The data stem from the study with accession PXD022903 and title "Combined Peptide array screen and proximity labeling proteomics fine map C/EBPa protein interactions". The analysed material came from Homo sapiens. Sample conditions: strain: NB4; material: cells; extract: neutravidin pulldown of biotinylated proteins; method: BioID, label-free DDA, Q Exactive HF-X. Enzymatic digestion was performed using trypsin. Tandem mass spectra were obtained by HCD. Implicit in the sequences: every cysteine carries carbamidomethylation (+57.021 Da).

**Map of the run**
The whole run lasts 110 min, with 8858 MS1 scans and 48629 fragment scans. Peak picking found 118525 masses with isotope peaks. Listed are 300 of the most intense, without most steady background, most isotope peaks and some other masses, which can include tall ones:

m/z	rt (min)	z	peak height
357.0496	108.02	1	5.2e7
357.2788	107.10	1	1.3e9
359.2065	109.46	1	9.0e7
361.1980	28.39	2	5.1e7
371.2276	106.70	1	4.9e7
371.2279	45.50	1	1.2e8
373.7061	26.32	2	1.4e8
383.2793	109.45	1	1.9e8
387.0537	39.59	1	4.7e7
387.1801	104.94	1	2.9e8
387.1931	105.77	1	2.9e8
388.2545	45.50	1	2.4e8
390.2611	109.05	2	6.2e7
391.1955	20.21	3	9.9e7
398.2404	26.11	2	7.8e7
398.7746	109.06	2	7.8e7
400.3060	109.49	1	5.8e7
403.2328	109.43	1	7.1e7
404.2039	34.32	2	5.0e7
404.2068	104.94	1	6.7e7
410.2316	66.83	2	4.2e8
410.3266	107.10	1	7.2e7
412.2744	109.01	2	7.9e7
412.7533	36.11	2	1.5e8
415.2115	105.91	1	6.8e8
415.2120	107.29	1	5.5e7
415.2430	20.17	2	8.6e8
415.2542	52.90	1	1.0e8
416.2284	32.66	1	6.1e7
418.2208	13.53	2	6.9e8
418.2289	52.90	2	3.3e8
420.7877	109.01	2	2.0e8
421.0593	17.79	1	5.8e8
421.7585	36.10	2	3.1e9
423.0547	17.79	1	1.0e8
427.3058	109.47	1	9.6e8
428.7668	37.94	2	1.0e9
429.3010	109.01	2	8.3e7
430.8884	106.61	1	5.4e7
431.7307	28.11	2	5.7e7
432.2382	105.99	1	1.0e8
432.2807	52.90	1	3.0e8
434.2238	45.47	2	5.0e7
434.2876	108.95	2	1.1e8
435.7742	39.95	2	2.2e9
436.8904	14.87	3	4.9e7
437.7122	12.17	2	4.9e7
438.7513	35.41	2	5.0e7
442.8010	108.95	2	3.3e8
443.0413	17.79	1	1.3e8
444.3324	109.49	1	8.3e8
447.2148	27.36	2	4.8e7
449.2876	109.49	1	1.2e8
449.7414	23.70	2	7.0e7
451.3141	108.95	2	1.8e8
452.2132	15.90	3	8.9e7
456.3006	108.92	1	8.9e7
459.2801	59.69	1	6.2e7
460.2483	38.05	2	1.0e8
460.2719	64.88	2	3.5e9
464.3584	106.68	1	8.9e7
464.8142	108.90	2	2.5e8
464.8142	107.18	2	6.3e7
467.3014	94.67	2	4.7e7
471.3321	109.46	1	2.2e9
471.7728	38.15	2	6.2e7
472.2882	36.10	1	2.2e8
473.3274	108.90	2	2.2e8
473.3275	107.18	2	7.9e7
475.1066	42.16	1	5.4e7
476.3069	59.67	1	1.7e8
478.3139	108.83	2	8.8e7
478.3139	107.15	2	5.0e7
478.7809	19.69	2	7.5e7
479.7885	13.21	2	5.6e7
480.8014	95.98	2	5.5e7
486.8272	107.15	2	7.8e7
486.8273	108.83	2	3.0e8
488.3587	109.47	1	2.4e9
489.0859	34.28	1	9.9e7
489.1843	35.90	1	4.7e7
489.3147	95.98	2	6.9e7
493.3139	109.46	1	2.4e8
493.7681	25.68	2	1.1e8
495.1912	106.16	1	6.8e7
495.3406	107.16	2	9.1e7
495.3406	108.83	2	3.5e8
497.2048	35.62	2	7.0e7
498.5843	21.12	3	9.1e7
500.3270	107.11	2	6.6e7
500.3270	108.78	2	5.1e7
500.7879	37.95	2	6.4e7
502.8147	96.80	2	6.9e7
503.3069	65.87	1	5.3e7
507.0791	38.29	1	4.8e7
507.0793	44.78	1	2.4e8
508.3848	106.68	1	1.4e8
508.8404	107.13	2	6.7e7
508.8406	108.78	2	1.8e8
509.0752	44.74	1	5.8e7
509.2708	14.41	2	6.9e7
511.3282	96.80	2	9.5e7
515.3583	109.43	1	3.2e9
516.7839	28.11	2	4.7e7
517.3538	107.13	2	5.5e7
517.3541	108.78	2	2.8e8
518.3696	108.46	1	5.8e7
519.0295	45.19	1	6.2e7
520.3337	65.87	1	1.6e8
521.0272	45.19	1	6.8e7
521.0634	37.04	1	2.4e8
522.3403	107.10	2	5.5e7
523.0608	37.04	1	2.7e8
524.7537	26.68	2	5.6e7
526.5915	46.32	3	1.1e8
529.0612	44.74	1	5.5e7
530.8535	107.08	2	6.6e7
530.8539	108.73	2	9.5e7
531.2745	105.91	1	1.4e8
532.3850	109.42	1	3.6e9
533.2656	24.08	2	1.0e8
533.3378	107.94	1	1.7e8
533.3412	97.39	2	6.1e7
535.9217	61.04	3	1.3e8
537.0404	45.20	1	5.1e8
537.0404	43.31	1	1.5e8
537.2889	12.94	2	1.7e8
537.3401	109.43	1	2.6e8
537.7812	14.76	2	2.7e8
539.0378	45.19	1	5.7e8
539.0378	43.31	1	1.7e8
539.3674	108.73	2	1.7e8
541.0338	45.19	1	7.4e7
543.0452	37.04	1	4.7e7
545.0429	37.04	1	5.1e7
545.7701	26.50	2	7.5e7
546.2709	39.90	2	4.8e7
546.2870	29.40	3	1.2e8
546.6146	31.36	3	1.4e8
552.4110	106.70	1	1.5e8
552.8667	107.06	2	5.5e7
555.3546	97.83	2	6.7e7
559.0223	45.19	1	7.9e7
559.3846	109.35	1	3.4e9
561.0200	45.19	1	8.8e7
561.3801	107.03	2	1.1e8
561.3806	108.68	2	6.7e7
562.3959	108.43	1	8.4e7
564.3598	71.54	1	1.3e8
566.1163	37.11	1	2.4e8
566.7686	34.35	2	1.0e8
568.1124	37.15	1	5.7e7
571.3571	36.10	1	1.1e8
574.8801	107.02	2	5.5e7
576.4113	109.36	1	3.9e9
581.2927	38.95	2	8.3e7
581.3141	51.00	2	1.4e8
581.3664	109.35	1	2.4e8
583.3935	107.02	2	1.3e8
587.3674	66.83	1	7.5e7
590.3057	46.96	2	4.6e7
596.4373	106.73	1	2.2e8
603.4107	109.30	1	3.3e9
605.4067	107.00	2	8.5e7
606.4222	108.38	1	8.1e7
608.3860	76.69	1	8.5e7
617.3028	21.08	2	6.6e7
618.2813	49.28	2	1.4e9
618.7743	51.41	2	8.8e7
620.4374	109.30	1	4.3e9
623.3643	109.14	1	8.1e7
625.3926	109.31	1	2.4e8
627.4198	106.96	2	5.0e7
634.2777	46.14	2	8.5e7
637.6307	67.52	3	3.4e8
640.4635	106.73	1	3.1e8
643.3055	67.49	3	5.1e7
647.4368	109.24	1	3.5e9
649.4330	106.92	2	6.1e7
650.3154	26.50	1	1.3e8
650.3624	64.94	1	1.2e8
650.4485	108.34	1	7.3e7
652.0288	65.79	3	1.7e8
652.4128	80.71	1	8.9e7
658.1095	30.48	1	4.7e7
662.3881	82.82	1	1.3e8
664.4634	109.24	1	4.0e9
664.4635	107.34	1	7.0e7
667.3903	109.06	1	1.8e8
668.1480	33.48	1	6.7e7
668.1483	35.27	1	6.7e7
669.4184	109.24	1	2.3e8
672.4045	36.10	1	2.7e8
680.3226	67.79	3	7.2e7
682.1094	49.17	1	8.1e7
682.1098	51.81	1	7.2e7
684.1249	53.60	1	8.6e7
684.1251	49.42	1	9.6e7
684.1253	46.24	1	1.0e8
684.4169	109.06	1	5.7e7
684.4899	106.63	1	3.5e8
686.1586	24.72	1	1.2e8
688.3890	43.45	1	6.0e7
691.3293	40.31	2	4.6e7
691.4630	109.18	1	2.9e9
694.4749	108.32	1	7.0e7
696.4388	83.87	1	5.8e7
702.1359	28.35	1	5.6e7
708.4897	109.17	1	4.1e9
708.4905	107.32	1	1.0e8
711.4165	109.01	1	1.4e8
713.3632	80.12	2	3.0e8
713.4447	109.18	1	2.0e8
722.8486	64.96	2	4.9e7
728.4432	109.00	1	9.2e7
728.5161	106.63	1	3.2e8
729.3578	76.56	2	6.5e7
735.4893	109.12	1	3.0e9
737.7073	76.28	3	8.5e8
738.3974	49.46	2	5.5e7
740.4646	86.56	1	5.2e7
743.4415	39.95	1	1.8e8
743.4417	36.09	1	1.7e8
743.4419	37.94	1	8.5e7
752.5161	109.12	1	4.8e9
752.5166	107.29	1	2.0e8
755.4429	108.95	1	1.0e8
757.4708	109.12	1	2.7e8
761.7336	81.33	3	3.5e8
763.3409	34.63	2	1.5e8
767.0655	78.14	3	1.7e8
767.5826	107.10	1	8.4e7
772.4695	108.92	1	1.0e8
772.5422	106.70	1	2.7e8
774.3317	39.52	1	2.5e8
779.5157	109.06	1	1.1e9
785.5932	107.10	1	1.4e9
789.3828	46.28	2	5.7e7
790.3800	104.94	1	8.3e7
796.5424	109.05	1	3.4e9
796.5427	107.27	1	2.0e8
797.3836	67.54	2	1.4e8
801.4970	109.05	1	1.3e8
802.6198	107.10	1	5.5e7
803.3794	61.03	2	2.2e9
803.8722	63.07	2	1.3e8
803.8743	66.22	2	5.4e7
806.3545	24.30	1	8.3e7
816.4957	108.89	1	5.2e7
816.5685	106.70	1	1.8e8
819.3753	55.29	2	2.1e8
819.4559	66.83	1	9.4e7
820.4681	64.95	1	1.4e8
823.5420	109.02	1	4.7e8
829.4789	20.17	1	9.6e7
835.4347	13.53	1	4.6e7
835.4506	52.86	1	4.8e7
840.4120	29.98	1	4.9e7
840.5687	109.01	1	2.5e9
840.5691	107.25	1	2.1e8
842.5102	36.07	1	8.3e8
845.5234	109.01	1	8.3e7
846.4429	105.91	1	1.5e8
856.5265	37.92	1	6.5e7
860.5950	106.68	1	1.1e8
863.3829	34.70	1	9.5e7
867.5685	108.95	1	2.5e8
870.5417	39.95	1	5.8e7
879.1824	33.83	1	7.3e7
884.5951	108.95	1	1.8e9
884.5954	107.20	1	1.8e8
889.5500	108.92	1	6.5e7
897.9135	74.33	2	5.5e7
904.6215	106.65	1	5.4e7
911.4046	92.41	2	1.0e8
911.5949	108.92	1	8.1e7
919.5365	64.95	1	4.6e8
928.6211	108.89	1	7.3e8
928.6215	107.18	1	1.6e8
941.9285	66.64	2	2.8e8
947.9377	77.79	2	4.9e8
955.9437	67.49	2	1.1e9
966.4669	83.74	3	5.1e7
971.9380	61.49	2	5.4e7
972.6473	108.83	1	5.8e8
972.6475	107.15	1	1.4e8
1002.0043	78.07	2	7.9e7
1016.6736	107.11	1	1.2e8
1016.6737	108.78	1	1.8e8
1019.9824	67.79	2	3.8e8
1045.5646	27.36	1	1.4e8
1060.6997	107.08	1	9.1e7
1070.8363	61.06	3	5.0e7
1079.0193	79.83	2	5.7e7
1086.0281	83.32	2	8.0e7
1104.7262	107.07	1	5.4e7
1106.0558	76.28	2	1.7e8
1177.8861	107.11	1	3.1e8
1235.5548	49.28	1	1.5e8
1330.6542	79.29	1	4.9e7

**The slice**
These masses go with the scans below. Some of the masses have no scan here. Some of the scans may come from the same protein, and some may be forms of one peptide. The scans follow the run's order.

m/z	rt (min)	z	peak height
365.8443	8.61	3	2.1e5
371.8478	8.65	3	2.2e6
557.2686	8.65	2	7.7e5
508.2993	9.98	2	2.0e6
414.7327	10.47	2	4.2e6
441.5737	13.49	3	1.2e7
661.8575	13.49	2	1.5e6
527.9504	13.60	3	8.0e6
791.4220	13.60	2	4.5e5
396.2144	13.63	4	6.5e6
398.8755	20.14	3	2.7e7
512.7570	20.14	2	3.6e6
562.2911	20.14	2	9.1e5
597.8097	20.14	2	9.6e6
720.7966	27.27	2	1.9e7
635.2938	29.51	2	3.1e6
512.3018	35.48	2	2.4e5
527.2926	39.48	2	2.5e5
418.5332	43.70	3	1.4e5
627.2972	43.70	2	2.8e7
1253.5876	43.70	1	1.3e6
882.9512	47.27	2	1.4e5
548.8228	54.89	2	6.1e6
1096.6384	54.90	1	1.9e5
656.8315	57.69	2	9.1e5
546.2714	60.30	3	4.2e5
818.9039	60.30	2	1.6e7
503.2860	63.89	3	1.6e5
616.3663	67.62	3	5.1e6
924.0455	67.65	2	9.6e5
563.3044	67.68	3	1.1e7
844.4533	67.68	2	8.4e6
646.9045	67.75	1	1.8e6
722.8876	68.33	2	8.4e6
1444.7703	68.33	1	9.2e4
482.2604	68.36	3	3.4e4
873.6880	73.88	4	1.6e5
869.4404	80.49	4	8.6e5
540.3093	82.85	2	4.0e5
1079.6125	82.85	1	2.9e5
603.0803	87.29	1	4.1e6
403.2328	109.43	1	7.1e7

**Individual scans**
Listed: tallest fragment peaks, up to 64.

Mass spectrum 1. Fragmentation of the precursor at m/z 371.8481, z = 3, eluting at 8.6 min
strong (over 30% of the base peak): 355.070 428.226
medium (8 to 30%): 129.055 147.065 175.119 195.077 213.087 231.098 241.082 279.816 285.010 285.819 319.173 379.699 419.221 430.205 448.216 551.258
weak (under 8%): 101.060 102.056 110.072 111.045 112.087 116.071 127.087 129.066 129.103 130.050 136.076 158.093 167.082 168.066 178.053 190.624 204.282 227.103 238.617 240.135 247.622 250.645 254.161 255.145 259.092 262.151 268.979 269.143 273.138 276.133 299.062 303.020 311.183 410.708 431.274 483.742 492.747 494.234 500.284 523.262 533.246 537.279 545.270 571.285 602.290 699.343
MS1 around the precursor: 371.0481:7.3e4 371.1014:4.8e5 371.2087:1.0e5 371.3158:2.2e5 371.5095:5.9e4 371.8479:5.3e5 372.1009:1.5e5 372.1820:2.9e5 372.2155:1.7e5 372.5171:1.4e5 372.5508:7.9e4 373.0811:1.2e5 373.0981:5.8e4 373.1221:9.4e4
Fragment matches:
- 102.06: a1
- 112.09: immonium R-NH3
- 158.09: y1-NH3
- 175.12: y1
- 227.10: int(EP)
- 231.10: a2
- 241.08: b2-H2O
- 247.62: b4-H2O 2+
- 254.16: int(PR)
- 259.09: b2
- 262.15: y2
- 273.14: y5 2+
- 276.13: b5-H2O 2+
- 285.82: y8 3+
- 311.18: int(PRG)
- 319.17: y3
- 379.70: y7 2+
- 419.22: y8-H2O 2+
- 428.23: y8 2+
- 430.21: y4-H2O
- 448.22: y4
- 483.74: y9-H2O 2+
- 492.75: y9 2+
- 494.23: b4-H2O
- 537.28: int(PRGPE)
- 545.27: y5
- 551.26: b5-H2O
- 602.29: y6
ID: EEPRGPEGSR (prob. 0.99)

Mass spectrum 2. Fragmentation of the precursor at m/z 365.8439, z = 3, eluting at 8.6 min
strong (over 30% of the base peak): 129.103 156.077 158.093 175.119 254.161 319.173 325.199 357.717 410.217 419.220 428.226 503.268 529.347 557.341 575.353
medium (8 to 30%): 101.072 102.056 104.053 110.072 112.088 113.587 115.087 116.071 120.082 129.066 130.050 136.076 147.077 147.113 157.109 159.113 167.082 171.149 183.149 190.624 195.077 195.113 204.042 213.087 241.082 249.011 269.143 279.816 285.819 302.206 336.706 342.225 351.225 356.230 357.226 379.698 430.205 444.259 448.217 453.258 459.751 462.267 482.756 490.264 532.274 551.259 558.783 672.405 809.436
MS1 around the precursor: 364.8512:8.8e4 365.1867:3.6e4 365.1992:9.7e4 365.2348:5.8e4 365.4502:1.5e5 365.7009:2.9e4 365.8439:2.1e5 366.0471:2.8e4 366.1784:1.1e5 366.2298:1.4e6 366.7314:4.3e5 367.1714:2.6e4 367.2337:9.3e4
Fragment matches:
- 102.06: a1
- 112.09: immonium R-NH3
- 157.11: y1-H2O
- 158.09: y1-NH3
- 175.12: y1
- 213.09: a2
- 241.08: b2
- 285.82: y8 3+
- 319.17: y3
- 379.70: y7 2+
- 419.22: y8-H2O 2+
- 428.23: y8 2+
- 430.21: y4-H2O
- 448.22: y4
- 551.26: b5
ID: EE(-h2o)PRGPEGSR (prob. 0.45); else E(-h2o)EPRGPEGSR (prob. 0.45)

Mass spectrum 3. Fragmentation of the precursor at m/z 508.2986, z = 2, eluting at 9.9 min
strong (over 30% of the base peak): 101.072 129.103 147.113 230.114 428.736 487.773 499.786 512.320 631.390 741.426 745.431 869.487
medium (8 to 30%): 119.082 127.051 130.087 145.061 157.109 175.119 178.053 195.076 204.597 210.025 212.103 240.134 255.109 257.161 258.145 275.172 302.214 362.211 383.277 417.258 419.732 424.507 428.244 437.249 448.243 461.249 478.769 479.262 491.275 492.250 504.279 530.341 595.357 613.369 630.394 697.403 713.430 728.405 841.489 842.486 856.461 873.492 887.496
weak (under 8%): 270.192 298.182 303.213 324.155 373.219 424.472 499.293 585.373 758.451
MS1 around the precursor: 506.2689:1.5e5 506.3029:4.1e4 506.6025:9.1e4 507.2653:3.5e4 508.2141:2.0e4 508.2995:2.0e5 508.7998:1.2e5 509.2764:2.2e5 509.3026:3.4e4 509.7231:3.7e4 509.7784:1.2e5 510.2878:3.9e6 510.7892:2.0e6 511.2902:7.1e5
Fragment matches:
- 101.07: immonium Q
- 129.10: y1-H2O
- 130.09: y1-NH3
- 147.11: y1
- 257.16: y2-H2O
- 258.15: y2-NH3
- 270.19: b2
- 275.17: y2
- 298.18: b5-H2O 2+
- 362.21: b6-H2O 2+
- 383.28: b3
- 499.29: prec-H2O 2+
- 499.79: prec-NH3 2+
- 504.28: y4
- 512.32: b4
- 585.37: a5
- 595.36: b5-H2O
- 613.37: b5
- 713.43: a6
- 741.43: b6
- 841.49: a7
- 869.49: b7
ID: RILETQQK (prob. 0.99)

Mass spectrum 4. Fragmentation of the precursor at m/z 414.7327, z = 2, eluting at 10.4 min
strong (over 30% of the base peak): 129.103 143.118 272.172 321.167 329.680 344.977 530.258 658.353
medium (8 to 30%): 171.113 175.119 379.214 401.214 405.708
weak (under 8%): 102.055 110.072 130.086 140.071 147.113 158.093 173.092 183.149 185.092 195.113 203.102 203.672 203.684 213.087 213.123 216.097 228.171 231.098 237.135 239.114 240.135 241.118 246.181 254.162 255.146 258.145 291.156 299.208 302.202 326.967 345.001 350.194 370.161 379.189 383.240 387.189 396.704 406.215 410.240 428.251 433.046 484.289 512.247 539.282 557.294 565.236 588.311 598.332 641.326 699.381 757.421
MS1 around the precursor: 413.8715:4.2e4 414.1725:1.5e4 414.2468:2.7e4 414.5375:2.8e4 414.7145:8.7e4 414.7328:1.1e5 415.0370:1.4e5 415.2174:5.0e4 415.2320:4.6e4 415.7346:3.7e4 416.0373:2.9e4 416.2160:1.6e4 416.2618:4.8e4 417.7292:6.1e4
Fragment matches:
- 102.06: immonium E
- 143.12: a2
- 158.09: y1-NH3
- 171.11: b2
- 175.12: y1
- 228.17: int(VK)
- 240.14: int(KE-H2O)
- 254.16: y2-H2O
- 255.15: y2-NH3
- 258.15: int(KE)
- 272.17: y2
- 299.21: b3
- 321.17: y5-NH3 2+
- 329.68: y5 2+
- 379.21: y6 2+
- 387.19: int(KEE)
- 401.21: y3
- 406.22: prec-NH3 2+
- 410.24: b4-H2O
- 428.25: b4
- 512.25: y4-H2O
- 530.26: y4
- 539.28: b5-H2O
- 557.29: b5
- 641.33: y5-NH3
- 658.35: y5
- 757.42: y6
ID: AVKEEPR (prob. 0.99)

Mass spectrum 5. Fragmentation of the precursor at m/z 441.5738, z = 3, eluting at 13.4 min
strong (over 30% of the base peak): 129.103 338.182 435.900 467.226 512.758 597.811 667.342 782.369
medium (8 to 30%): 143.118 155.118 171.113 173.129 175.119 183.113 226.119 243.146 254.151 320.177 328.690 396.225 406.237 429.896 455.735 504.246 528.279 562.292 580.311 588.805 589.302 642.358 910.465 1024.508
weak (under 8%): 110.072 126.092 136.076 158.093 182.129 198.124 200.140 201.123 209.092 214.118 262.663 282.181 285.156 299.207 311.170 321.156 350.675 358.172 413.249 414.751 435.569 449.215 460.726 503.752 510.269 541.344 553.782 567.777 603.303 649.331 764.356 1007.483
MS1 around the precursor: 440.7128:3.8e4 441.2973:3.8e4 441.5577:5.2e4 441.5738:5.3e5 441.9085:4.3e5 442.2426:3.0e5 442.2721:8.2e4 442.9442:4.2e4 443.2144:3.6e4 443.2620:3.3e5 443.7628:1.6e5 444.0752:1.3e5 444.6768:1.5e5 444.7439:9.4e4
Fragment matches:
- 136.08: immonium Y
- 143.12: int(AV-CO)
- 158.09: y1-NH3
- 171.11: int(AV)
- 173.13: int(SL-CO)
- 175.12: y1
- 182.13: b2-H2O
- 183.11: b2-NH3
- 198.12: b4-H2O 2+
- 200.14: b2
- 201.12: int(SL)
- 214.12: int(VN)
- 243.15: int(NK)
- 262.66: b5-NH3 2+
- 282.18: b3-NH3
- 285.16: int(AVN)
- 299.21: b3
- 320.18: b6-NH3 2+
- 321.16: y2-NH3
- 328.69: b6 2+
- 338.18: y2
- 358.17: int(NKD)
- 396.23: b4-NH3
- 413.25: b4
- 435.57: prec-H2O 3+
- 435.90: prec-NH3 3+
- 449.22: y3-H2O
- 455.74: y7 2+
- 467.23: y3
- 503.75: y8-H2O 2+
- 504.25: y8-NH3 2+
- 512.76: y8 2+
- 541.34: b5
- 553.78: y9-NH3 2+
- 562.29: y9 2+
- 580.31: y4
- 588.81: y10-H2O 2+
- 589.30: y10-NH3 2+
- 597.81: y10 2+
- 649.33: y5-H2O
- 667.34: y5
- 764.36: y6-H2O
- 782.37: y6
- 910.47: y7
- 1007.48: y8-NH3
- 1024.51: y8
ID: KAVNKDSLEYR (prob. 0.99)

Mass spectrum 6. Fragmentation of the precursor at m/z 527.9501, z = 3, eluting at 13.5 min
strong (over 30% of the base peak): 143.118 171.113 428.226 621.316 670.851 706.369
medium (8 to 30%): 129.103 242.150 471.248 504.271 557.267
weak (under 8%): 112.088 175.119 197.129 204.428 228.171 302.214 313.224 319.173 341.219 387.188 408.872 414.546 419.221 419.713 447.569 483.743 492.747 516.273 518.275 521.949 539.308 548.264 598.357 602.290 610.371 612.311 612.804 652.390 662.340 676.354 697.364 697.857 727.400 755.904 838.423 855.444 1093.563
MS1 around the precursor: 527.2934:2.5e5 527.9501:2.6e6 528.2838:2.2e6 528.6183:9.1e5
Compared with scan 1, this peptide measures about 468.31 Da heavier. Shared peaks include scan 1's y1, y3, y6, y8 2+ and y9 2+. Moved by the same mass: that scan's b2 to 727.40 (b7 here).
Fragment matches:
- 112.09: immonium R-NH3
- 143.12: a2
- 171.11: b2
- 175.12: y1
- 228.17: int(VK)
- 242.15: b3
- 313.22: a4
- 319.17: y3
- 341.22: b4
- 387.19: int(KEE)
- 419.22: y8-H2O 2+
- 419.71: y8-NH3 2+
- 428.23: y8 2+
- 447.57: y12 3+
- 471.25: y13 3+
- 483.74: y9-H2O 2+
- 492.75: y9 2+
- 504.27: y14 3+
- 521.95: prec-H2O 3+
- 548.26: y10-H2O 2+
- 557.27: y10 2+
- 598.36: b6
- 602.29: y6
- 612.31: y11-H2O 2+
- 612.80: y11-NH3 2+
- 621.32: y11 2+
- 662.34: y12-NH3 2+
- 670.85: y12 2+
- 697.36: y13-H2O 2+
- 697.86: y13-NH3 2+
- 706.37: y13 2+
- 727.40: b7
- 755.90: y14 2+
- 838.42: y8-NH3
- 855.44: y8
ID: AVAVKEEPRGPEGSR (prob. 0.99)

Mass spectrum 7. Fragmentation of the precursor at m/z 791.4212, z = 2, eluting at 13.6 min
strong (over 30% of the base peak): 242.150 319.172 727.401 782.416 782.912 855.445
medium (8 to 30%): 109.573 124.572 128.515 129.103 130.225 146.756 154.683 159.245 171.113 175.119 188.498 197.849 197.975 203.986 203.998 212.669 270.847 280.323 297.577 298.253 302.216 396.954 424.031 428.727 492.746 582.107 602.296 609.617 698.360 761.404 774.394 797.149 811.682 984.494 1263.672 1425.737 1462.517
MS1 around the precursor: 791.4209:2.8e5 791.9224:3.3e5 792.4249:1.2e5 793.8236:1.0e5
Same neutral mass as scan 6, at another charge and at about the same time. Recurring here: scan 6's b2, b3, b7, y1, y3, y6, y8 and y9 2+.
Fragment matches:
- 171.11: b2
- 175.12: y1
- 242.15: b3
- 319.17: y3
- 492.75: y9 2+
- 602.30: y6
- 727.40: b7
- 782.42: prec-H2O 2+
- 782.91: prec-NH3 2+
- 855.45: y8
- 984.49: y9
- 1263.67: b12
ID: AVAVKEEPRGPEGSR (prob. 0.99)

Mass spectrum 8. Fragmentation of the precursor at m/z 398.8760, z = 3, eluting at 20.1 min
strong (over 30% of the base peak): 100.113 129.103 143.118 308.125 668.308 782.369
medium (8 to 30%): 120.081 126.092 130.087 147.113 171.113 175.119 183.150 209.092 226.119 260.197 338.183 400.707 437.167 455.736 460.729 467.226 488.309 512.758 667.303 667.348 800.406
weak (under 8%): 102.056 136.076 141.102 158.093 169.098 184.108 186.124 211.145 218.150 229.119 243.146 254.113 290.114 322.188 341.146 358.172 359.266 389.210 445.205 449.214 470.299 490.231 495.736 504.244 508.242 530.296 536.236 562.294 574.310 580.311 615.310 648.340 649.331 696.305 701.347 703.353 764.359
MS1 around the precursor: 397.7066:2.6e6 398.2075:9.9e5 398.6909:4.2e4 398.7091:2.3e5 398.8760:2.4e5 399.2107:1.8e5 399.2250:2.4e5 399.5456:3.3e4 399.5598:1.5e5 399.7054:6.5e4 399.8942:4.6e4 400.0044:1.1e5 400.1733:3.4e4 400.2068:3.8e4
Against scan 5, this peptide measures about 128.09 Da lighter. Recurring here: that scan's y2, y3, y4, y5, y6, y7 2+, y8 2+ and y9 2+. Moved by the same mass: that scan's b3 to 171.11 (b2 here).
Fragment matches:
- 102.06: immonium E
- 136.08: immonium Y
- 143.12: a2
- 158.09: y1-NH3
- 171.11: b2
- 175.12: y1
- 338.18: y2
- 358.17: int(NKD)
- 445.21: int(NKDS)
- 449.21: y3-H2O
- 455.74: y7 2+
- 467.23: y3
- 504.24: y8-NH3 2+
- 512.76: y8 2+
- 562.29: y9 2+
- 580.31: y4
- 615.31: b6
- 649.33: y5-H2O
- 667.35: y5
- 764.36: y6-H2O
- 782.37: y6
ID: AVNKDSLEYR (prob. 0.99)

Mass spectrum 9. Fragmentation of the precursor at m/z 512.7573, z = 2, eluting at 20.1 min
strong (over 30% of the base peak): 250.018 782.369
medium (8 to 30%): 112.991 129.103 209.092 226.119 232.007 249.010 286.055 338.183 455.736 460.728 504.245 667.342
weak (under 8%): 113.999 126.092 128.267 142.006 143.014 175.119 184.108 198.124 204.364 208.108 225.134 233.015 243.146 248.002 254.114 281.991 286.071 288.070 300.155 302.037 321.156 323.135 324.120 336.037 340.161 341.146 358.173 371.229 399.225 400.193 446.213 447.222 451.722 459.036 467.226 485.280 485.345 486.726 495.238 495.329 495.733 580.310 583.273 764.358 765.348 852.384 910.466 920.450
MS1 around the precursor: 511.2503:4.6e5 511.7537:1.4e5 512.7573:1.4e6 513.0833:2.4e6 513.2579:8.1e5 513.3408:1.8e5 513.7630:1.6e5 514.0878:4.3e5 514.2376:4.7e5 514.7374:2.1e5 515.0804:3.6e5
Compared with scan 8, the neutral mass is about 170.11 Da lighter. The two peak together, so the shorter may have broken off the longer in the ion source. Shared peaks include that scan's y1, y2, y3, y4, y5, y6 and y7 2+.
Fragment matches:
- 175.12: y1
- 225.13: b2-H2O
- 226.12: b2-NH3
- 243.15: b2
- 321.16: y2-NH3
- 338.18: y2
- 340.16: b3-H2O
- 341.15: b3-NH3
- 358.17: b3
- 447.22: y7-NH3 2+
- 455.74: y7 2+
- 467.23: y3
- 504.25: prec-NH3 2+
- 580.31: y4
- 667.34: y5
- 764.36: y6-H2O
- 765.35: y6-NH3
- 782.37: y6
- 910.47: y7
ID: NKDSLEYR (prob. 0.99)

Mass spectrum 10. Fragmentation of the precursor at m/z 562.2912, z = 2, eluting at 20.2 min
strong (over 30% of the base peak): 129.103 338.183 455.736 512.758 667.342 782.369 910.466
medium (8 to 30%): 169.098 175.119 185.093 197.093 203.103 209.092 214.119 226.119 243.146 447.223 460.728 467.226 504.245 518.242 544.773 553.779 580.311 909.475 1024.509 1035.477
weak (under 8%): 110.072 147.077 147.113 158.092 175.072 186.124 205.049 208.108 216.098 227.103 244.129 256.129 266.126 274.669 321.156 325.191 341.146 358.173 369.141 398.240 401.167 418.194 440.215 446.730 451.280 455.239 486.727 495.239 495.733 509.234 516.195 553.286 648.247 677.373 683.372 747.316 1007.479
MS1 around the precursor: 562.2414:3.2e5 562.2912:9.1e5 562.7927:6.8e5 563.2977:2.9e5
Relative to scan 8, this peptide measures about 71.04 Da lighter. The two peak together, so the shorter may have broken off the longer in the ion source. The peaks in common include scan 8's y1, y2, y3, y4, y5, y6, y7 2+ and y8 2+.
Fragment matches:
- 158.09: y1-NH3
- 175.12: y1
- 186.12: a2
- 197.09: b2-NH3
- 214.12: b2
- 243.15: int(NK)
- 244.13: int(KD)
- 321.16: y2-NH3
- 325.19: b3-NH3
- 338.18: y2
- 358.17: int(NKD)
- 440.22: b4-NH3
- 446.73: y7-H2O 2+
- 447.22: y7-NH3 2+
- 455.74: y7 2+
- 467.23: y3
- 504.25: y8-NH3 2+
- 512.76: y8 2+
- 553.29: prec-H2O 2+
- 553.78: prec-NH3 2+
- 580.31: y4
- 667.34: y5
- 782.37: y6
- 910.47: y7
- 1007.48: y8-NH3
- 1024.51: y8
ID: VNKDSLEYR (prob. 0.99)

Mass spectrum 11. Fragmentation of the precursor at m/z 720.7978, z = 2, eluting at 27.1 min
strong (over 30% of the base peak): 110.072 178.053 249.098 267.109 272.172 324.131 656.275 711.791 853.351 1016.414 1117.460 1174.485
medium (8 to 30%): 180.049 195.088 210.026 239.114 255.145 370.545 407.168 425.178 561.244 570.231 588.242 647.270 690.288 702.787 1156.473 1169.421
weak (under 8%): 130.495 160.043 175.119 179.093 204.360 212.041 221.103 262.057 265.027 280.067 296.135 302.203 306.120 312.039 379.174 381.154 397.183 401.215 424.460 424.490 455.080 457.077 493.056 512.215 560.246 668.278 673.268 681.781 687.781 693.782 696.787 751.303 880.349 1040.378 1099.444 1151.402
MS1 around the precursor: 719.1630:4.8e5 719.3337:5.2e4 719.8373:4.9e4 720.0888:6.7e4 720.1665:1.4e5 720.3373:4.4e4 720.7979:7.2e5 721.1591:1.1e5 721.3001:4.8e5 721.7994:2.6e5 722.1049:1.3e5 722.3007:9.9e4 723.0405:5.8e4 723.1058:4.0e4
Fragment matches:
- 110.07: immonium H
- 175.12: y1
- 195.09: int(HG)
- 239.11: a2
- 249.10: b2-H2O
- 255.15: y2-NH3
- 267.11: b2
- 272.17: y2
- 296.14: a3
- 306.12: b3-H2O
- 324.13: b3
- 397.18: a4
- 401.22: y3
- 407.17: b4-H2O
- 425.18: b4
- 560.25: a5
- 561.24: y4
- 570.23: b5-H2O
- 588.24: b5
- 647.27: y10-H2O 2+
- 656.28: y10 2+
- 673.27: y5-NH3
- 690.29: y5
- 711.79: prec-H2O 2+
- 751.30: b6
- 853.35: y6
- 880.35: b7
- 1016.41: y7
- 1040.38: b8
- 1099.44: y8-H2O
- 1117.46: y8
- 1151.40: b9-H2O
- 1156.47: y9-H2O
- 1169.42: b9
- 1174.49: y9
ID: (ac)-SHGTYYECEPR (prob. 0.99)

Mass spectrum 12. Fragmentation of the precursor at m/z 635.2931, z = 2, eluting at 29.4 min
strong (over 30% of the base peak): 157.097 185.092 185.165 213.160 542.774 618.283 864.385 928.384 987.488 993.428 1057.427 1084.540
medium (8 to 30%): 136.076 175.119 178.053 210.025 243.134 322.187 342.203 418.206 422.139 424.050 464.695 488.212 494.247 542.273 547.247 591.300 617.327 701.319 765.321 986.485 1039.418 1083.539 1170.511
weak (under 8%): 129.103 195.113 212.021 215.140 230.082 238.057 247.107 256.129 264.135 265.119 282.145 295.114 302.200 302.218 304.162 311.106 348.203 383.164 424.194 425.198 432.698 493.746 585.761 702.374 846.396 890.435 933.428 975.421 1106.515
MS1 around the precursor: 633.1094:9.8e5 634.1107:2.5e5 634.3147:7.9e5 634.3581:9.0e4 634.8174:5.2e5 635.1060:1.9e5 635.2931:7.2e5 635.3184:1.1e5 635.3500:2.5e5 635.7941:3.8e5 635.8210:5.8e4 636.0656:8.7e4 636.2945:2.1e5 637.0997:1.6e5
Fragment matches:
- 136.08: immonium Y
- 175.12: y1
- 185.17: a2
- 213.16: b2
- 215.14: int(LE-CO)
- 243.13: int(LE)
- 304.16: y2
- 311.11: int(YM(ox))
- 342.20: b3
- 383.16: y6 2+
- 418.21: y3
- 432.70: y7-CH4SO 2+
- 464.70: y7 2+
- 547.25: y4
- 585.76: y9 2+
- 618.28: y5
- 701.32: y6-CH4SO
- 765.32: y6
- 864.39: y7-CH4SO
- 928.38: y7
- 993.43: y8-CH4SO
- 1039.42: y8-H2O
- 1057.43: y8
- 1106.52: y9-CH4SO
- 1170.51: y9
ID: VLEYM(ox)AENER (prob. 0.99)

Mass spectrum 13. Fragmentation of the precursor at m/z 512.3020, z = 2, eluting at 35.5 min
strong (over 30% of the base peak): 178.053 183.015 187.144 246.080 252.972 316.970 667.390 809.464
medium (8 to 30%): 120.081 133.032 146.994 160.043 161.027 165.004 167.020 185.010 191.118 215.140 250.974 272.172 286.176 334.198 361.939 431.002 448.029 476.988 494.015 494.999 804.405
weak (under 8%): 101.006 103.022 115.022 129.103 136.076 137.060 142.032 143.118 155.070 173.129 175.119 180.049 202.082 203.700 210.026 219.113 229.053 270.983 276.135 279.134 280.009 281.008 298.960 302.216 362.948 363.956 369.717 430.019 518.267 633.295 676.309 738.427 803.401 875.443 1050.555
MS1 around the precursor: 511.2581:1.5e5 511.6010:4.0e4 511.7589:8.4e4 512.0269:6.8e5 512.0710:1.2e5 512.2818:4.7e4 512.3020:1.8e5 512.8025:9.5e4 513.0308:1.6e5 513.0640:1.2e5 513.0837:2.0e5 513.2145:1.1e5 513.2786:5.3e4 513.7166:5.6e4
Fragment matches:
- 175.12: y1
- 187.14: a2
- 215.14: b2
- 286.18: b3
- 334.20: y6 2+
- 369.72: y7 2+
- 667.39: y6
- 738.43: y7
- 809.46: y8
ID: TLAAPGQPLR (prob. 0.50)

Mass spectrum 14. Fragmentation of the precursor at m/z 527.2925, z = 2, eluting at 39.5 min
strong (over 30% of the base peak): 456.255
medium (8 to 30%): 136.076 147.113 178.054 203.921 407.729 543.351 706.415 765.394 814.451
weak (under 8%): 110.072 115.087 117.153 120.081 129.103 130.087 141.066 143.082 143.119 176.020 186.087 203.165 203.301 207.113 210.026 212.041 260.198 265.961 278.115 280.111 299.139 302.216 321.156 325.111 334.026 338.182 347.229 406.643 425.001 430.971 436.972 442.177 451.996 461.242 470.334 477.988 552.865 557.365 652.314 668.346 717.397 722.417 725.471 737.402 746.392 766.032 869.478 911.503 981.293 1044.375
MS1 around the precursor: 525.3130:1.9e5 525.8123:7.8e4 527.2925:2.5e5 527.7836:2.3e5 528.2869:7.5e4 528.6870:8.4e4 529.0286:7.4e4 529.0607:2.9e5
Fragment matches:
- 115.09: a2
- 129.10: y1-H2O
- 130.09: y1-NH3
- 143.08: b2
- 147.11: y1
- 260.20: y2
- 407.73: y7 2+
- 442.18: int(PPCS)
- 456.26: y8 2+
- 470.33: y4
- 557.37: y5
- 652.31: int(PPCSPL)
- 668.35: int(PCSPLL)
- 717.40: y6
- 814.45: y7
- 911.50: y8
ID: AAPPCSPLLK (prob. 0.99)

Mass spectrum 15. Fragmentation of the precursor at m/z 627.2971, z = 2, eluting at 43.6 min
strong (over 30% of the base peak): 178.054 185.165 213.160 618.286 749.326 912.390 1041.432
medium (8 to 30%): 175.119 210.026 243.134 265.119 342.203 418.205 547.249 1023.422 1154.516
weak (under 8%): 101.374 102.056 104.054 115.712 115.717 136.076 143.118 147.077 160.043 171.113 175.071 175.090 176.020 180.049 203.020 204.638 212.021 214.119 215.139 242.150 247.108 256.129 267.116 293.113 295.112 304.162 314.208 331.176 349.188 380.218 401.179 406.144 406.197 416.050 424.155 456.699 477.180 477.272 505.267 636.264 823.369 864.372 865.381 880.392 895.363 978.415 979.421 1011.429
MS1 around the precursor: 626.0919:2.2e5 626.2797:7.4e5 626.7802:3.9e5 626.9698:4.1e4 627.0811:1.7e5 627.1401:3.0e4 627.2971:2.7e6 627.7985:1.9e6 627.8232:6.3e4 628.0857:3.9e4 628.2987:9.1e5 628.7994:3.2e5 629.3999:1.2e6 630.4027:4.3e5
Against scan 12, this peptide measures about 15.99 Da lighter. Shared peaks include that scan's b2, b3, y1, y2, y3, y4 and y5. Moved by the same mass, divided by the ion's charge: that scan's y6 to 749.33, y7 to 912.39, y7 2+ to 456.70, y8 to 1041.43, y9 to 1154.52.
Fragment matches:
- 102.06: immonium E
- 104.05: immonium M
- 136.08: immonium Y
- 175.12: y1
- 185.17: a2
- 213.16: b2
- 215.14: int(LE-CO)
- 243.13: int(LE)
- 265.12: int(EY-CO)
- 267.12: int(YM-CO)
- 293.11: int(EY)
- 295.11: int(YM)
- 304.16: y2
- 314.21: a3
- 342.20: b3
- 401.18: y3-NH3
- 406.14: int(EYM-H2O)
- 406.20: int(LEY)
- 418.21: y3
- 424.16: int(EYM)
- 456.70: y7 2+
- 477.27: a4
- 505.27: b4
- 547.25: y4
- 618.29: y5
- 749.33: y6
- 895.36: y7-NH3
- 912.39: y7
- 1023.42: y8-H2O
- 1041.43: y8
- 1154.52: y9
ID: VLEYMAENER (prob. 0.99)

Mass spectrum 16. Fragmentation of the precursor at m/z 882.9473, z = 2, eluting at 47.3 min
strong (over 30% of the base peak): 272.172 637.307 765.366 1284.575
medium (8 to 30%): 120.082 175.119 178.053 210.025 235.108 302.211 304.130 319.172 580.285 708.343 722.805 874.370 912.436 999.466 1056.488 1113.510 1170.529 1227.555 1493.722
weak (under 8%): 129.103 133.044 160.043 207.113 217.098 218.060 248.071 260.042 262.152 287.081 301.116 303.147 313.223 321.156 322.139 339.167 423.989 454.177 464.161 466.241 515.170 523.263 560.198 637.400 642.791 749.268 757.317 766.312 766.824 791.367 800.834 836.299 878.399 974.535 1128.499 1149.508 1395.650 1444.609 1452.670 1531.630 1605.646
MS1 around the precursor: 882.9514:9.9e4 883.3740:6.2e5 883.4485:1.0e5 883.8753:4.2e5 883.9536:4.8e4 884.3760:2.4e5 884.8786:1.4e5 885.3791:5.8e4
Fragment matches:
- 175.12: y1
- 272.17: y2
- 313.22: b3
- 637.40: b7
- 791.37: y7
- 878.40: y8
- 974.54: b10
- 1128.50: y10
- 1395.65: y13
- 1452.67: y14
- 1493.72: b15
ID: KALGPGIYSSPGSYDPR (prob. 0.90)
Likely co-fragmented peptide: FSSCGGGGGSFGAGGGFGSR [z=2] - b2 235.11, y2 262.15, y3 319.17, b3 322.14, y4 466.24, y5 523.26, y6 580.29, y7 637.31, y8 708.34, y9 765.37, y10 912.44, y11 999.47, y12 1056.49, y13 1113.51, y14 1170.53, y15 1227.56, y16 1284.58, y17 1444.61, y18 1531.63

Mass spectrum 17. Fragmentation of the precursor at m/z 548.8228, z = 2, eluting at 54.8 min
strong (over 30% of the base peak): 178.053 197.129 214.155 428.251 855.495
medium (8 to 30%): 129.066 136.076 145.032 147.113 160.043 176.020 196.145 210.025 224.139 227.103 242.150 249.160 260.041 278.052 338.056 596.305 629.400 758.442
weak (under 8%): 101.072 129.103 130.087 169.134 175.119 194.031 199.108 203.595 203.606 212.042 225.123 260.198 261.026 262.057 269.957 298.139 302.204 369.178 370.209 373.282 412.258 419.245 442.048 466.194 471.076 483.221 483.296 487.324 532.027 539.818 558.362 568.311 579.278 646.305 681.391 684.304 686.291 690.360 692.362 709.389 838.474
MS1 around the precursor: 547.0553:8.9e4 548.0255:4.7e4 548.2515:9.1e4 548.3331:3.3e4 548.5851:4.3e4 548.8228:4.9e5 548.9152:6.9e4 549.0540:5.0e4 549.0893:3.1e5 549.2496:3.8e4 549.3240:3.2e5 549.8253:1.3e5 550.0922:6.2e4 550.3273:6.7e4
Fragment matches:
- 101.07: a1
- 129.10: y1-H2O
- 130.09: y1-NH3
- 147.11: y1
- 199.11: int(PE-CO)
- 214.16: a2
- 224.14: b2-H2O
- 225.12: b2-NH3
- 227.10: int(PE)
- 242.15: b2
- 260.20: y2
- 298.14: int(PEA)
- 369.18: int(PEAA)
- 370.21: int(AANL)
- 373.28: y3
- 412.26: int(ANLI)
- 419.25: y8-H2O 2+
- 428.25: y8 2+
- 483.22: int(PEAAN)
- 487.32: y4
- 539.82: prec-H2O 2+
- 558.36: y5
- 596.31: int(PEAANL)
- 629.40: y6
- 758.44: y7
- 838.47: y8-NH3
- 855.50: y8
ID: QIPEAANLIK (prob. 0.99)

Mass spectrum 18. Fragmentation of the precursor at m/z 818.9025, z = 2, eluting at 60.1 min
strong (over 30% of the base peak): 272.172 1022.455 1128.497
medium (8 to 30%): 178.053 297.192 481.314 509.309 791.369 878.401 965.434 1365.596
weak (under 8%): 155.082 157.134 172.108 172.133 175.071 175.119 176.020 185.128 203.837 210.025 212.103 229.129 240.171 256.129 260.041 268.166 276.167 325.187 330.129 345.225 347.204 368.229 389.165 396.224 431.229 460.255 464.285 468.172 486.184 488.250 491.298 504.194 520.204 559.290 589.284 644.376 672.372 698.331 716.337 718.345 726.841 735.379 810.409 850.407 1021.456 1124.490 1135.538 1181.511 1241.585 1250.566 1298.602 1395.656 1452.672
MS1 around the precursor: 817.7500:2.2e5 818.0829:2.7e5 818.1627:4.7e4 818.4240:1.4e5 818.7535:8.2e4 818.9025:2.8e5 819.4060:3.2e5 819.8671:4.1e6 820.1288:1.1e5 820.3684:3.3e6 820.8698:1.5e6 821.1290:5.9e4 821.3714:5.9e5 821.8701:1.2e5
Against scan 16, the neutral mass is about 128.09 Da lighter. The peaks in common include that scan's y1, y2, y7, y8, y10, y13 and y14. Moved by the same mass: scan 16's b3 to 185.13 (b2 here), b7 to 509.31 (b6 here).
Fragment matches:
- 155.08: int(GP)
- 157.13: a2
- 175.07: int(SS)
- 175.12: y1
- 185.13: b2
- 212.10: int(GPG)
- 268.17: int(LGP)
- 272.17: y2
- 325.19: int(LGPG)
- 368.23: a5
- 396.22: b5
- 431.23: int(PGIY)
- 481.31: a6
- 491.30: b6-H2O
- 509.31: b6
- 520.20: int(PGSYD)
- 644.38: a7
- 672.37: b7
- 698.33: y13 2+
- 726.84: y14 2+
- 791.37: y7
- 878.40: y8
- 965.43: y9
- 1128.50: y10
- 1241.59: y11
- 1298.60: y12
- 1395.66: y13
- 1452.67: y14
ID: ALGPGIYSSPGSYDPR (prob. 0.99)

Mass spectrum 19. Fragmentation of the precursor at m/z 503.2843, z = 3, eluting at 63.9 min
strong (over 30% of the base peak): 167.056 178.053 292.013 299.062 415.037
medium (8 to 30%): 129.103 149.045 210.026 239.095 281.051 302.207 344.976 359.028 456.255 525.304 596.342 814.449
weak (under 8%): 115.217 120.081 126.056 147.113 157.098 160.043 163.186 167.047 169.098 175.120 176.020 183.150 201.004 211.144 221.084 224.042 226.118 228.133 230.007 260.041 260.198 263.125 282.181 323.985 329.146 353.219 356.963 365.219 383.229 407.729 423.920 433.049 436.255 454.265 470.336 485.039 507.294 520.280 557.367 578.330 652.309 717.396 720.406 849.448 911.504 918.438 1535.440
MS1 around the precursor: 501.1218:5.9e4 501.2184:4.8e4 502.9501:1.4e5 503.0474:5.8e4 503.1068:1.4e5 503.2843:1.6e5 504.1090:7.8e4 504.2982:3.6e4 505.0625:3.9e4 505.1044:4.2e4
Fragment matches:
- 129.10: y1-H2O
- 147.11: y1
- 169.10: b2
- 260.20: y2
- 282.18: b3
- 353.22: b4
- 407.73: y7 2+
- 436.26: b5-H2O
- 454.27: b5
- 456.26: y8 2+
- 470.34: y4
- 507.29: b6-H2O
- 525.30: b6
- 557.37: y5
- 578.33: b7-H2O
- 596.34: b7
- 717.40: y6
- 814.45: y7
- 911.50: y8
ID: APLATAAPPCSPLLK with an M+1 precursor (prob. 0.99)

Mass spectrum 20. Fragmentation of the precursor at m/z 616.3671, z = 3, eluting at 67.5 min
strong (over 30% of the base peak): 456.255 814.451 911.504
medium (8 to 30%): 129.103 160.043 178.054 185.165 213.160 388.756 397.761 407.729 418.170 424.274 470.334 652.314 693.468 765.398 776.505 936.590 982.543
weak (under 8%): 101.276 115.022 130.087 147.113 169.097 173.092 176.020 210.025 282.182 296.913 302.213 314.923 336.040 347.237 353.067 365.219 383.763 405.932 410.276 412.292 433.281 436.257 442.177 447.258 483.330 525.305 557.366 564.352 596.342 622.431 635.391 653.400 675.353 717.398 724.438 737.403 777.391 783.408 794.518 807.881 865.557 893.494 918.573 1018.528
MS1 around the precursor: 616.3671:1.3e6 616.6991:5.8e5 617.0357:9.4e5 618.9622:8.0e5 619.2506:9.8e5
Relative to scan 14, the neutral mass is about 793.51 Da heavier. Recurring here: that scan's y1, y4, y5, y6, y7, y7 2+, y8 and y8 2+. Moved by the same mass: that scan's b2 to 936.59 (b10 here).
Fragment matches:
- 129.10: y1-H2O
- 130.09: y1-NH3
- 147.11: y1
- 169.10: int(AP)
- 173.09: int(AT)
- 185.17: a2
- 213.16: b2
- 282.18: int(APL)
- 347.24: b7 2+
- 388.76: b8-H2O 2+
- 397.76: b8 2+
- 407.73: y7 2+
- 410.28: int(LKAP)
- 412.29: b4
- 424.27: b9-H2O 2+
- 433.28: b9 2+
- 442.18: int(PPCS)
- 456.26: y8 2+
- 470.33: y4
- 525.31: int(PLATAA)
- 557.37: y5
- 622.43: b6
- 652.31: int(PPCSPL)
- 693.47: b7
- 717.40: y6
- 776.51: b8-H2O
- 794.52: b8
- 814.45: y7
- 865.56: b9
- 893.49: y8-H2O
- 911.50: y8
- 918.57: b10-H2O
- 936.59: b10
- 982.54: y9
ID: VLKAPLATAAPPCSPLLK (prob. 0.99)

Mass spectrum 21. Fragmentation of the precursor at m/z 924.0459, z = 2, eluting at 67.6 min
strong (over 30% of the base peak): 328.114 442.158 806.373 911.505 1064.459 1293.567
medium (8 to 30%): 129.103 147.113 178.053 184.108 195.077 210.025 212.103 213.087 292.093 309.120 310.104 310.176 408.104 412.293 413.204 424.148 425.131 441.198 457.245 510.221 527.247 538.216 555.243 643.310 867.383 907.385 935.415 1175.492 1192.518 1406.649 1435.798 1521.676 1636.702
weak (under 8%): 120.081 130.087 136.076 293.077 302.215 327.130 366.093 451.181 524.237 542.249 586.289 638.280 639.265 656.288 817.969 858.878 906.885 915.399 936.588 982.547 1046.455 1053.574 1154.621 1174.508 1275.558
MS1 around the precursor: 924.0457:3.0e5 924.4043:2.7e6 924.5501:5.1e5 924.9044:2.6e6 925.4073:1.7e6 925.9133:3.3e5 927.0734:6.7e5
The same neutral mass as scan 20, at another charge and at about the same time. Shared peaks include scan 20's b4, b10, y1, y8 and y9.
Fragment matches:
- 129.10: y1-H2O
- 130.09: y1-NH3
- 147.11: y1
- 412.29: b4
- 817.97: y16 2+
- 911.51: y8
- 936.59: b10
- 982.55: y9
- 1053.57: y10
- 1154.62: y11
- 1435.80: y14
ID: VLKAPLATAAPPCSPLLK (prob. 0.90)
Likely co-fragmented peptide: NPDDITQEEYGEFYK [z=2] - b2 212.10, y2 310.18, b3 327.13, b4 442.16, y3 457.25, b5 555.24, y4 586.29, y5 643.31, b6 656.29, y6 806.37, y7 935.42, y8 1064.46, y9 1192.52, y10 1293.57, y11 1406.65, y12 1521.68, y13 1636.70

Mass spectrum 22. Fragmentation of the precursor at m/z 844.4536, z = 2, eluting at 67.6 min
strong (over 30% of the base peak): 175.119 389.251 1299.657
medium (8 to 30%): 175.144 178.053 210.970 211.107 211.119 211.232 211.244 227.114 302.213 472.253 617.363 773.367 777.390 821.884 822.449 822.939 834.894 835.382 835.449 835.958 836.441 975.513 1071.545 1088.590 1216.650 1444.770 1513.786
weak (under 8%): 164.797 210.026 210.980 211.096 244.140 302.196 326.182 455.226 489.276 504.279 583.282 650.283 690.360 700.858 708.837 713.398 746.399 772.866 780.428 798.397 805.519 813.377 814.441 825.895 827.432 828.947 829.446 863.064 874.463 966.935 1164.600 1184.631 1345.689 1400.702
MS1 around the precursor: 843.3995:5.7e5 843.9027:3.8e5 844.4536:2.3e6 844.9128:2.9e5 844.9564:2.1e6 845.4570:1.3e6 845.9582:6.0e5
Fragment matches:
- 175.12: y1
- 227.11: b2-NH3
- 244.14: b2
- 326.18: b3-NH3
- 389.25: y3
- 455.23: b4-NH3
- 472.25: b4
- 504.28: y4
- 583.28: b5-NH3
- 617.36: y5
- 700.86: b12 2+
- 713.40: b6
- 746.40: y6
- 814.44: b7
- 835.45: prec-H2O 2+
- 835.96: prec-H2O 2+ isotope
- 874.46: y7
- 975.51: y8
- 1071.55: b9
- 1088.59: y9
- 1184.63: b10
- 1216.65: y10
- 1299.66: b11
- 1345.69: y11
- 1400.70: b12
- 1444.77: y12
- 1513.79: b13
ID: SRVEQLTQELDTLR (prob. 0.99)

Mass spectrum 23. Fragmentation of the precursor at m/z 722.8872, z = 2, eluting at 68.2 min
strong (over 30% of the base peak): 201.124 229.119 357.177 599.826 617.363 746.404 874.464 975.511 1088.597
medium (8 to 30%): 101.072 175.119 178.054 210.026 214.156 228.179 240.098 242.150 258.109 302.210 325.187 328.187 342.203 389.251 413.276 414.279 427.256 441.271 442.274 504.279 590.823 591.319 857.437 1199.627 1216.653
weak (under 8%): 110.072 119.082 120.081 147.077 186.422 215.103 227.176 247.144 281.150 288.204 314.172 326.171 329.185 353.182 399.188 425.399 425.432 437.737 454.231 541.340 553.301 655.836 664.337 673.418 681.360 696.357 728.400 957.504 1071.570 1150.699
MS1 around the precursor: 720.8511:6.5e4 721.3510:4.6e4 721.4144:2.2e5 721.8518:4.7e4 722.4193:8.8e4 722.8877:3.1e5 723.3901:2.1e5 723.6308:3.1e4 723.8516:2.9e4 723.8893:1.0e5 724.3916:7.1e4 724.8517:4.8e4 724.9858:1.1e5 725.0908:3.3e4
Against scan 22, this peptide measures about 243.13 Da lighter. Shared peaks include scan 22's y3, y4, y5, y6, y7, y8, y9 and y10. Moved by the same mass: scan 22's b4 to 229.12 (b2 here).
Fragment matches:
- 101.07: immonium Q
- 175.12: y1
- 201.12: a2
- 214.16: int(QL-CO)
- 229.12: b2
- 240.10: int(EQ-H2O)
- 242.15: int(QL)
- 258.11: int(EQ)
- 288.20: y2
- 329.19: a3
- 357.18: b3
- 389.25: y3
- 437.74: y7 2+
- 504.28: y4
- 553.30: b5-H2O
- 599.83: y10-H2O 2+
- 617.36: y5
- 681.36: b6-H2O
- 728.40: y6-H2O
- 746.40: y6
- 857.44: y7-NH3
- 874.46: y7
- 957.50: y8-H2O
- 975.51: y8
- 1071.57: y9-NH3
- 1088.60: y9
- 1199.63: y10-NH3
- 1216.65: y10
ID: VEQLTQELDTLR (prob. 0.99)

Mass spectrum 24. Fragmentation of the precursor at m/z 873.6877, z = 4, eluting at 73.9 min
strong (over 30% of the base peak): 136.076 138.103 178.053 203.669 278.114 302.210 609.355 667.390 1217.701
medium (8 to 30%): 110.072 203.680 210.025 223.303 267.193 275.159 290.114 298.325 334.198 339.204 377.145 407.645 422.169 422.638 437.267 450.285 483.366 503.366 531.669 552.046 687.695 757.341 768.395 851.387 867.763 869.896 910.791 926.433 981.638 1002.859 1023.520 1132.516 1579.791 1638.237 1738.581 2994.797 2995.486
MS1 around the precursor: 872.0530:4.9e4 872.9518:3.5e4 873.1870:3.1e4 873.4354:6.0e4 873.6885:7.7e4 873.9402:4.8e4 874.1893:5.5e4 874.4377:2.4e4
Fragment matches:
- 110.07: immonium H
- 136.08: immonium Y
- 290.11: b3-H2O
- 334.20: y6 2+
- 339.20: int(PLQ)
- 422.17: b4
- 609.36: y12 2+
- 667.39: y6
- 910.79: y25 3+
- 1023.52: y28 3+
- 1217.70: y12
ID: GSYNPLQYQVAHCGQTAM(ox)HLPPTLAAPGQPLR with an M+2 precursor (prob. 0.55)

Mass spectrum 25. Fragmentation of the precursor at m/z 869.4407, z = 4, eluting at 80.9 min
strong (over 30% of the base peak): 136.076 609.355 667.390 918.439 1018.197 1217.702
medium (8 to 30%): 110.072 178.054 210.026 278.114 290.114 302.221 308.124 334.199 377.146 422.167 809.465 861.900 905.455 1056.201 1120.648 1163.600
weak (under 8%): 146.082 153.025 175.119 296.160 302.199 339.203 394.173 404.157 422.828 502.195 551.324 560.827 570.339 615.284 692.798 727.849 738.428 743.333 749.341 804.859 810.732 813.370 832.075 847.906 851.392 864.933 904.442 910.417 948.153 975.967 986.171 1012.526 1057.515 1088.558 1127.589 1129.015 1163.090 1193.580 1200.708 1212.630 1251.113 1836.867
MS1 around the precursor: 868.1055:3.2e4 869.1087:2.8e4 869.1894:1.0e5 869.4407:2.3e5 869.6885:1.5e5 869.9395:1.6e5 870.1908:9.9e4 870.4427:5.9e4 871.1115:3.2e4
Fragment matches:
- 110.07: immonium H
- 136.08: immonium Y
- 175.12: y1
- 278.11: int(YN)
- 290.11: b3-H2O
- 296.16: int(PPT)
- 308.12: b3
- 334.20: y6 2+
- 339.20: int(PLQ)
- 394.17: a4
- 404.16: b4-H2O
- 422.17: b4
- 502.20: b5-NH3
- 551.32: int(PPTLAA)
- 560.83: y11 2+
- 570.34: y5
- 609.36: y12 2+
- 615.28: b6-NH3
- 667.39: y6
- 738.43: y7
- 743.33: b7-NH3
- 809.47: y8
- 851.39: b23 3+
- 864.93: prec-NH3 4+
- 905.46: y25 3+
- 948.15: y26 3+
- 1018.20: y28 3+
- 1056.20: y29 3+
- 1120.65: y11
- 1129.02: b20 2+
- 1217.70: y12
ID: GSYNPLQYQVAHCGQTAMHLPPTLAAPGQPLR with an M+1 precursor (prob. 0.90)

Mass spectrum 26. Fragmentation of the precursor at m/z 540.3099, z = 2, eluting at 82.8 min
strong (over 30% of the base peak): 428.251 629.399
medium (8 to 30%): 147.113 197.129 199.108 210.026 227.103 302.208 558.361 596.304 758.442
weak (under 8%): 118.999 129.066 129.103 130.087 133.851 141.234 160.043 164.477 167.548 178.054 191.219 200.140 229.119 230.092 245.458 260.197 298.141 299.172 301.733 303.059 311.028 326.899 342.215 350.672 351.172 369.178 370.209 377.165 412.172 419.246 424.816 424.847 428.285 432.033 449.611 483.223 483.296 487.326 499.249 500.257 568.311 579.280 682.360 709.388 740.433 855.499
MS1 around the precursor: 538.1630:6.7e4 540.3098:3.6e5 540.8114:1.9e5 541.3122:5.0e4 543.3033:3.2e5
Compared with scan 17, this peptide measures about 17.03 Da lighter. The peaks in common include scan 17's y1, y2, y4, y5, y6, y7, y8 and y8 2+.
Fragment matches:
- 129.10: y1-H2O
- 130.09: y1-NH3
- 147.11: y1
- 197.13: a2
- 199.11: int(PE-CO)
- 227.10: int(PE)
- 260.20: y2
- 298.14: int(PEA)
- 299.17: int(ANL)
- 369.18: int(PEAA)
- 370.21: int(AANL)
- 419.25: y8-H2O 2+
- 428.25: y8 2+
- 483.22: int(PEAAN)
- 487.33: y4
- 558.36: y5
- 596.30: int(PEAANL)
- 629.40: y6
- 740.43: y7-H2O
- 758.44: y7
- 855.50: y8
ID: (pyro)-QIPEAANLIK (prob. 0.99)

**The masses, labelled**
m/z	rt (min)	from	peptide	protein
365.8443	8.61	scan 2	EE(-h2o)PRGPEGSR (site uncertain)	CEBPE
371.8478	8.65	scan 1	EEPRGPEGSR	CEBPE
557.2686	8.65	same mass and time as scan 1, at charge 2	EEPRGPEGSR	CEBPE
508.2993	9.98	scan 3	RILETQQK	CEBPE
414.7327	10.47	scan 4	AVKEEPR	CEBPE
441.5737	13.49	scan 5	KAVNKDSLEYR	CEBPE
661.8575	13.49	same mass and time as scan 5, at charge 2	KAVNKDSLEYR	CEBPE
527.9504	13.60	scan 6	AVAVKEEPRGPEGSR	CEBPE
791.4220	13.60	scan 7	AVAVKEEPRGPEGSR	CEBPE
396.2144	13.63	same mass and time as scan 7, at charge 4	AVAVKEEPRGPEGSR	CEBPE
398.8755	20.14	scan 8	AVNKDSLEYR	CEBPE
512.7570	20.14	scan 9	NKDSLEYR	CEBPE
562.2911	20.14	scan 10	VNKDSLEYR	CEBPE
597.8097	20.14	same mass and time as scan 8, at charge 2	AVNKDSLEYR	CEBPE
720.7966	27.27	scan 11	(ac)-SHGTYYECEPR	CEBPE
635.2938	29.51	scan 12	VLEYM(ox)AENER	CEBPE
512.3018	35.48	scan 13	TLAAPGQPLR (uncertain)	CEBPE, if the peptide is right
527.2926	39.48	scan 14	AAPPCSPLLK	CEBPE
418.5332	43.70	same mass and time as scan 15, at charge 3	VLEYMAENER	CEBPE
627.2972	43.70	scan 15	VLEYMAENER	CEBPE
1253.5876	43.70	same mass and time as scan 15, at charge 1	VLEYMAENER	CEBPE
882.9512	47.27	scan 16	KALGPGIYSSPGSYDPR	CEBPE
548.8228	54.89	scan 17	QIPEAANLIK	CEBPE
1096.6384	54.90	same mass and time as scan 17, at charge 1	QIPEAANLIK	CEBPE
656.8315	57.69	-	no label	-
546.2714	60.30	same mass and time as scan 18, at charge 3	ALGPGIYSSPGSYDPR	CEBPE
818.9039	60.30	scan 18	ALGPGIYSSPGSYDPR	CEBPE
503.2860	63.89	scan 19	APLATAAPPCSPLLK with an M+1 precursor	CEBPE
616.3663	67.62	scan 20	VLKAPLATAAPPCSPLLK	CEBPE
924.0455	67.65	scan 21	VLKAPLATAAPPCSPLLK	CEBPE
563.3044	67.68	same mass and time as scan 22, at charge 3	SRVEQLTQELDTLR	CEBPE
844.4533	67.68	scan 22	SRVEQLTQELDTLR	CEBPE
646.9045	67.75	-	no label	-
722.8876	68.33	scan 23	VEQLTQELDTLR	CEBPE
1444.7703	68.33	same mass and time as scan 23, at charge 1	VEQLTQELDTLR	CEBPE
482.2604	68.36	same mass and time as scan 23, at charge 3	VEQLTQELDTLR	CEBPE
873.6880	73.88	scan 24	GSYNPLQYQVAHCGQTAM(ox)HLPPTLAAPGQPLR with an M+2 precursor (uncertain)	CEBPE, if the peptide is right
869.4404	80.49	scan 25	GSYNPLQYQVAHCGQTAMHLPPTLAAPGQPLR with an M+1 precursor	CEBPE
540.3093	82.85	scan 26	(pyro)-QIPEAANLIK	CEBPE
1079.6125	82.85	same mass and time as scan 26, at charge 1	(pyro)-QIPEAANLIK	CEBPE
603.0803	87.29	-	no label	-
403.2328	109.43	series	probably a PEG-type polymer or detergent, in a series with steps of C2H4O	-

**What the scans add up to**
- Scans 1, 2, 3, 4, 5, 6, 7, 8, 9, 10, 11, 12, 14, 15, 16, 17, 18, 19, 20, 21, 22, 23, 25 and 26: 19 peptides of CCAAT/enhancer-binding protein epsilon (CEBPE, Q15744). These scans cover residues 2-12, 100-131, 136-185, 198-208, 228-245, 248-261 and 266-275 of its 281 residues. Scans 13 and 24 may belong here too.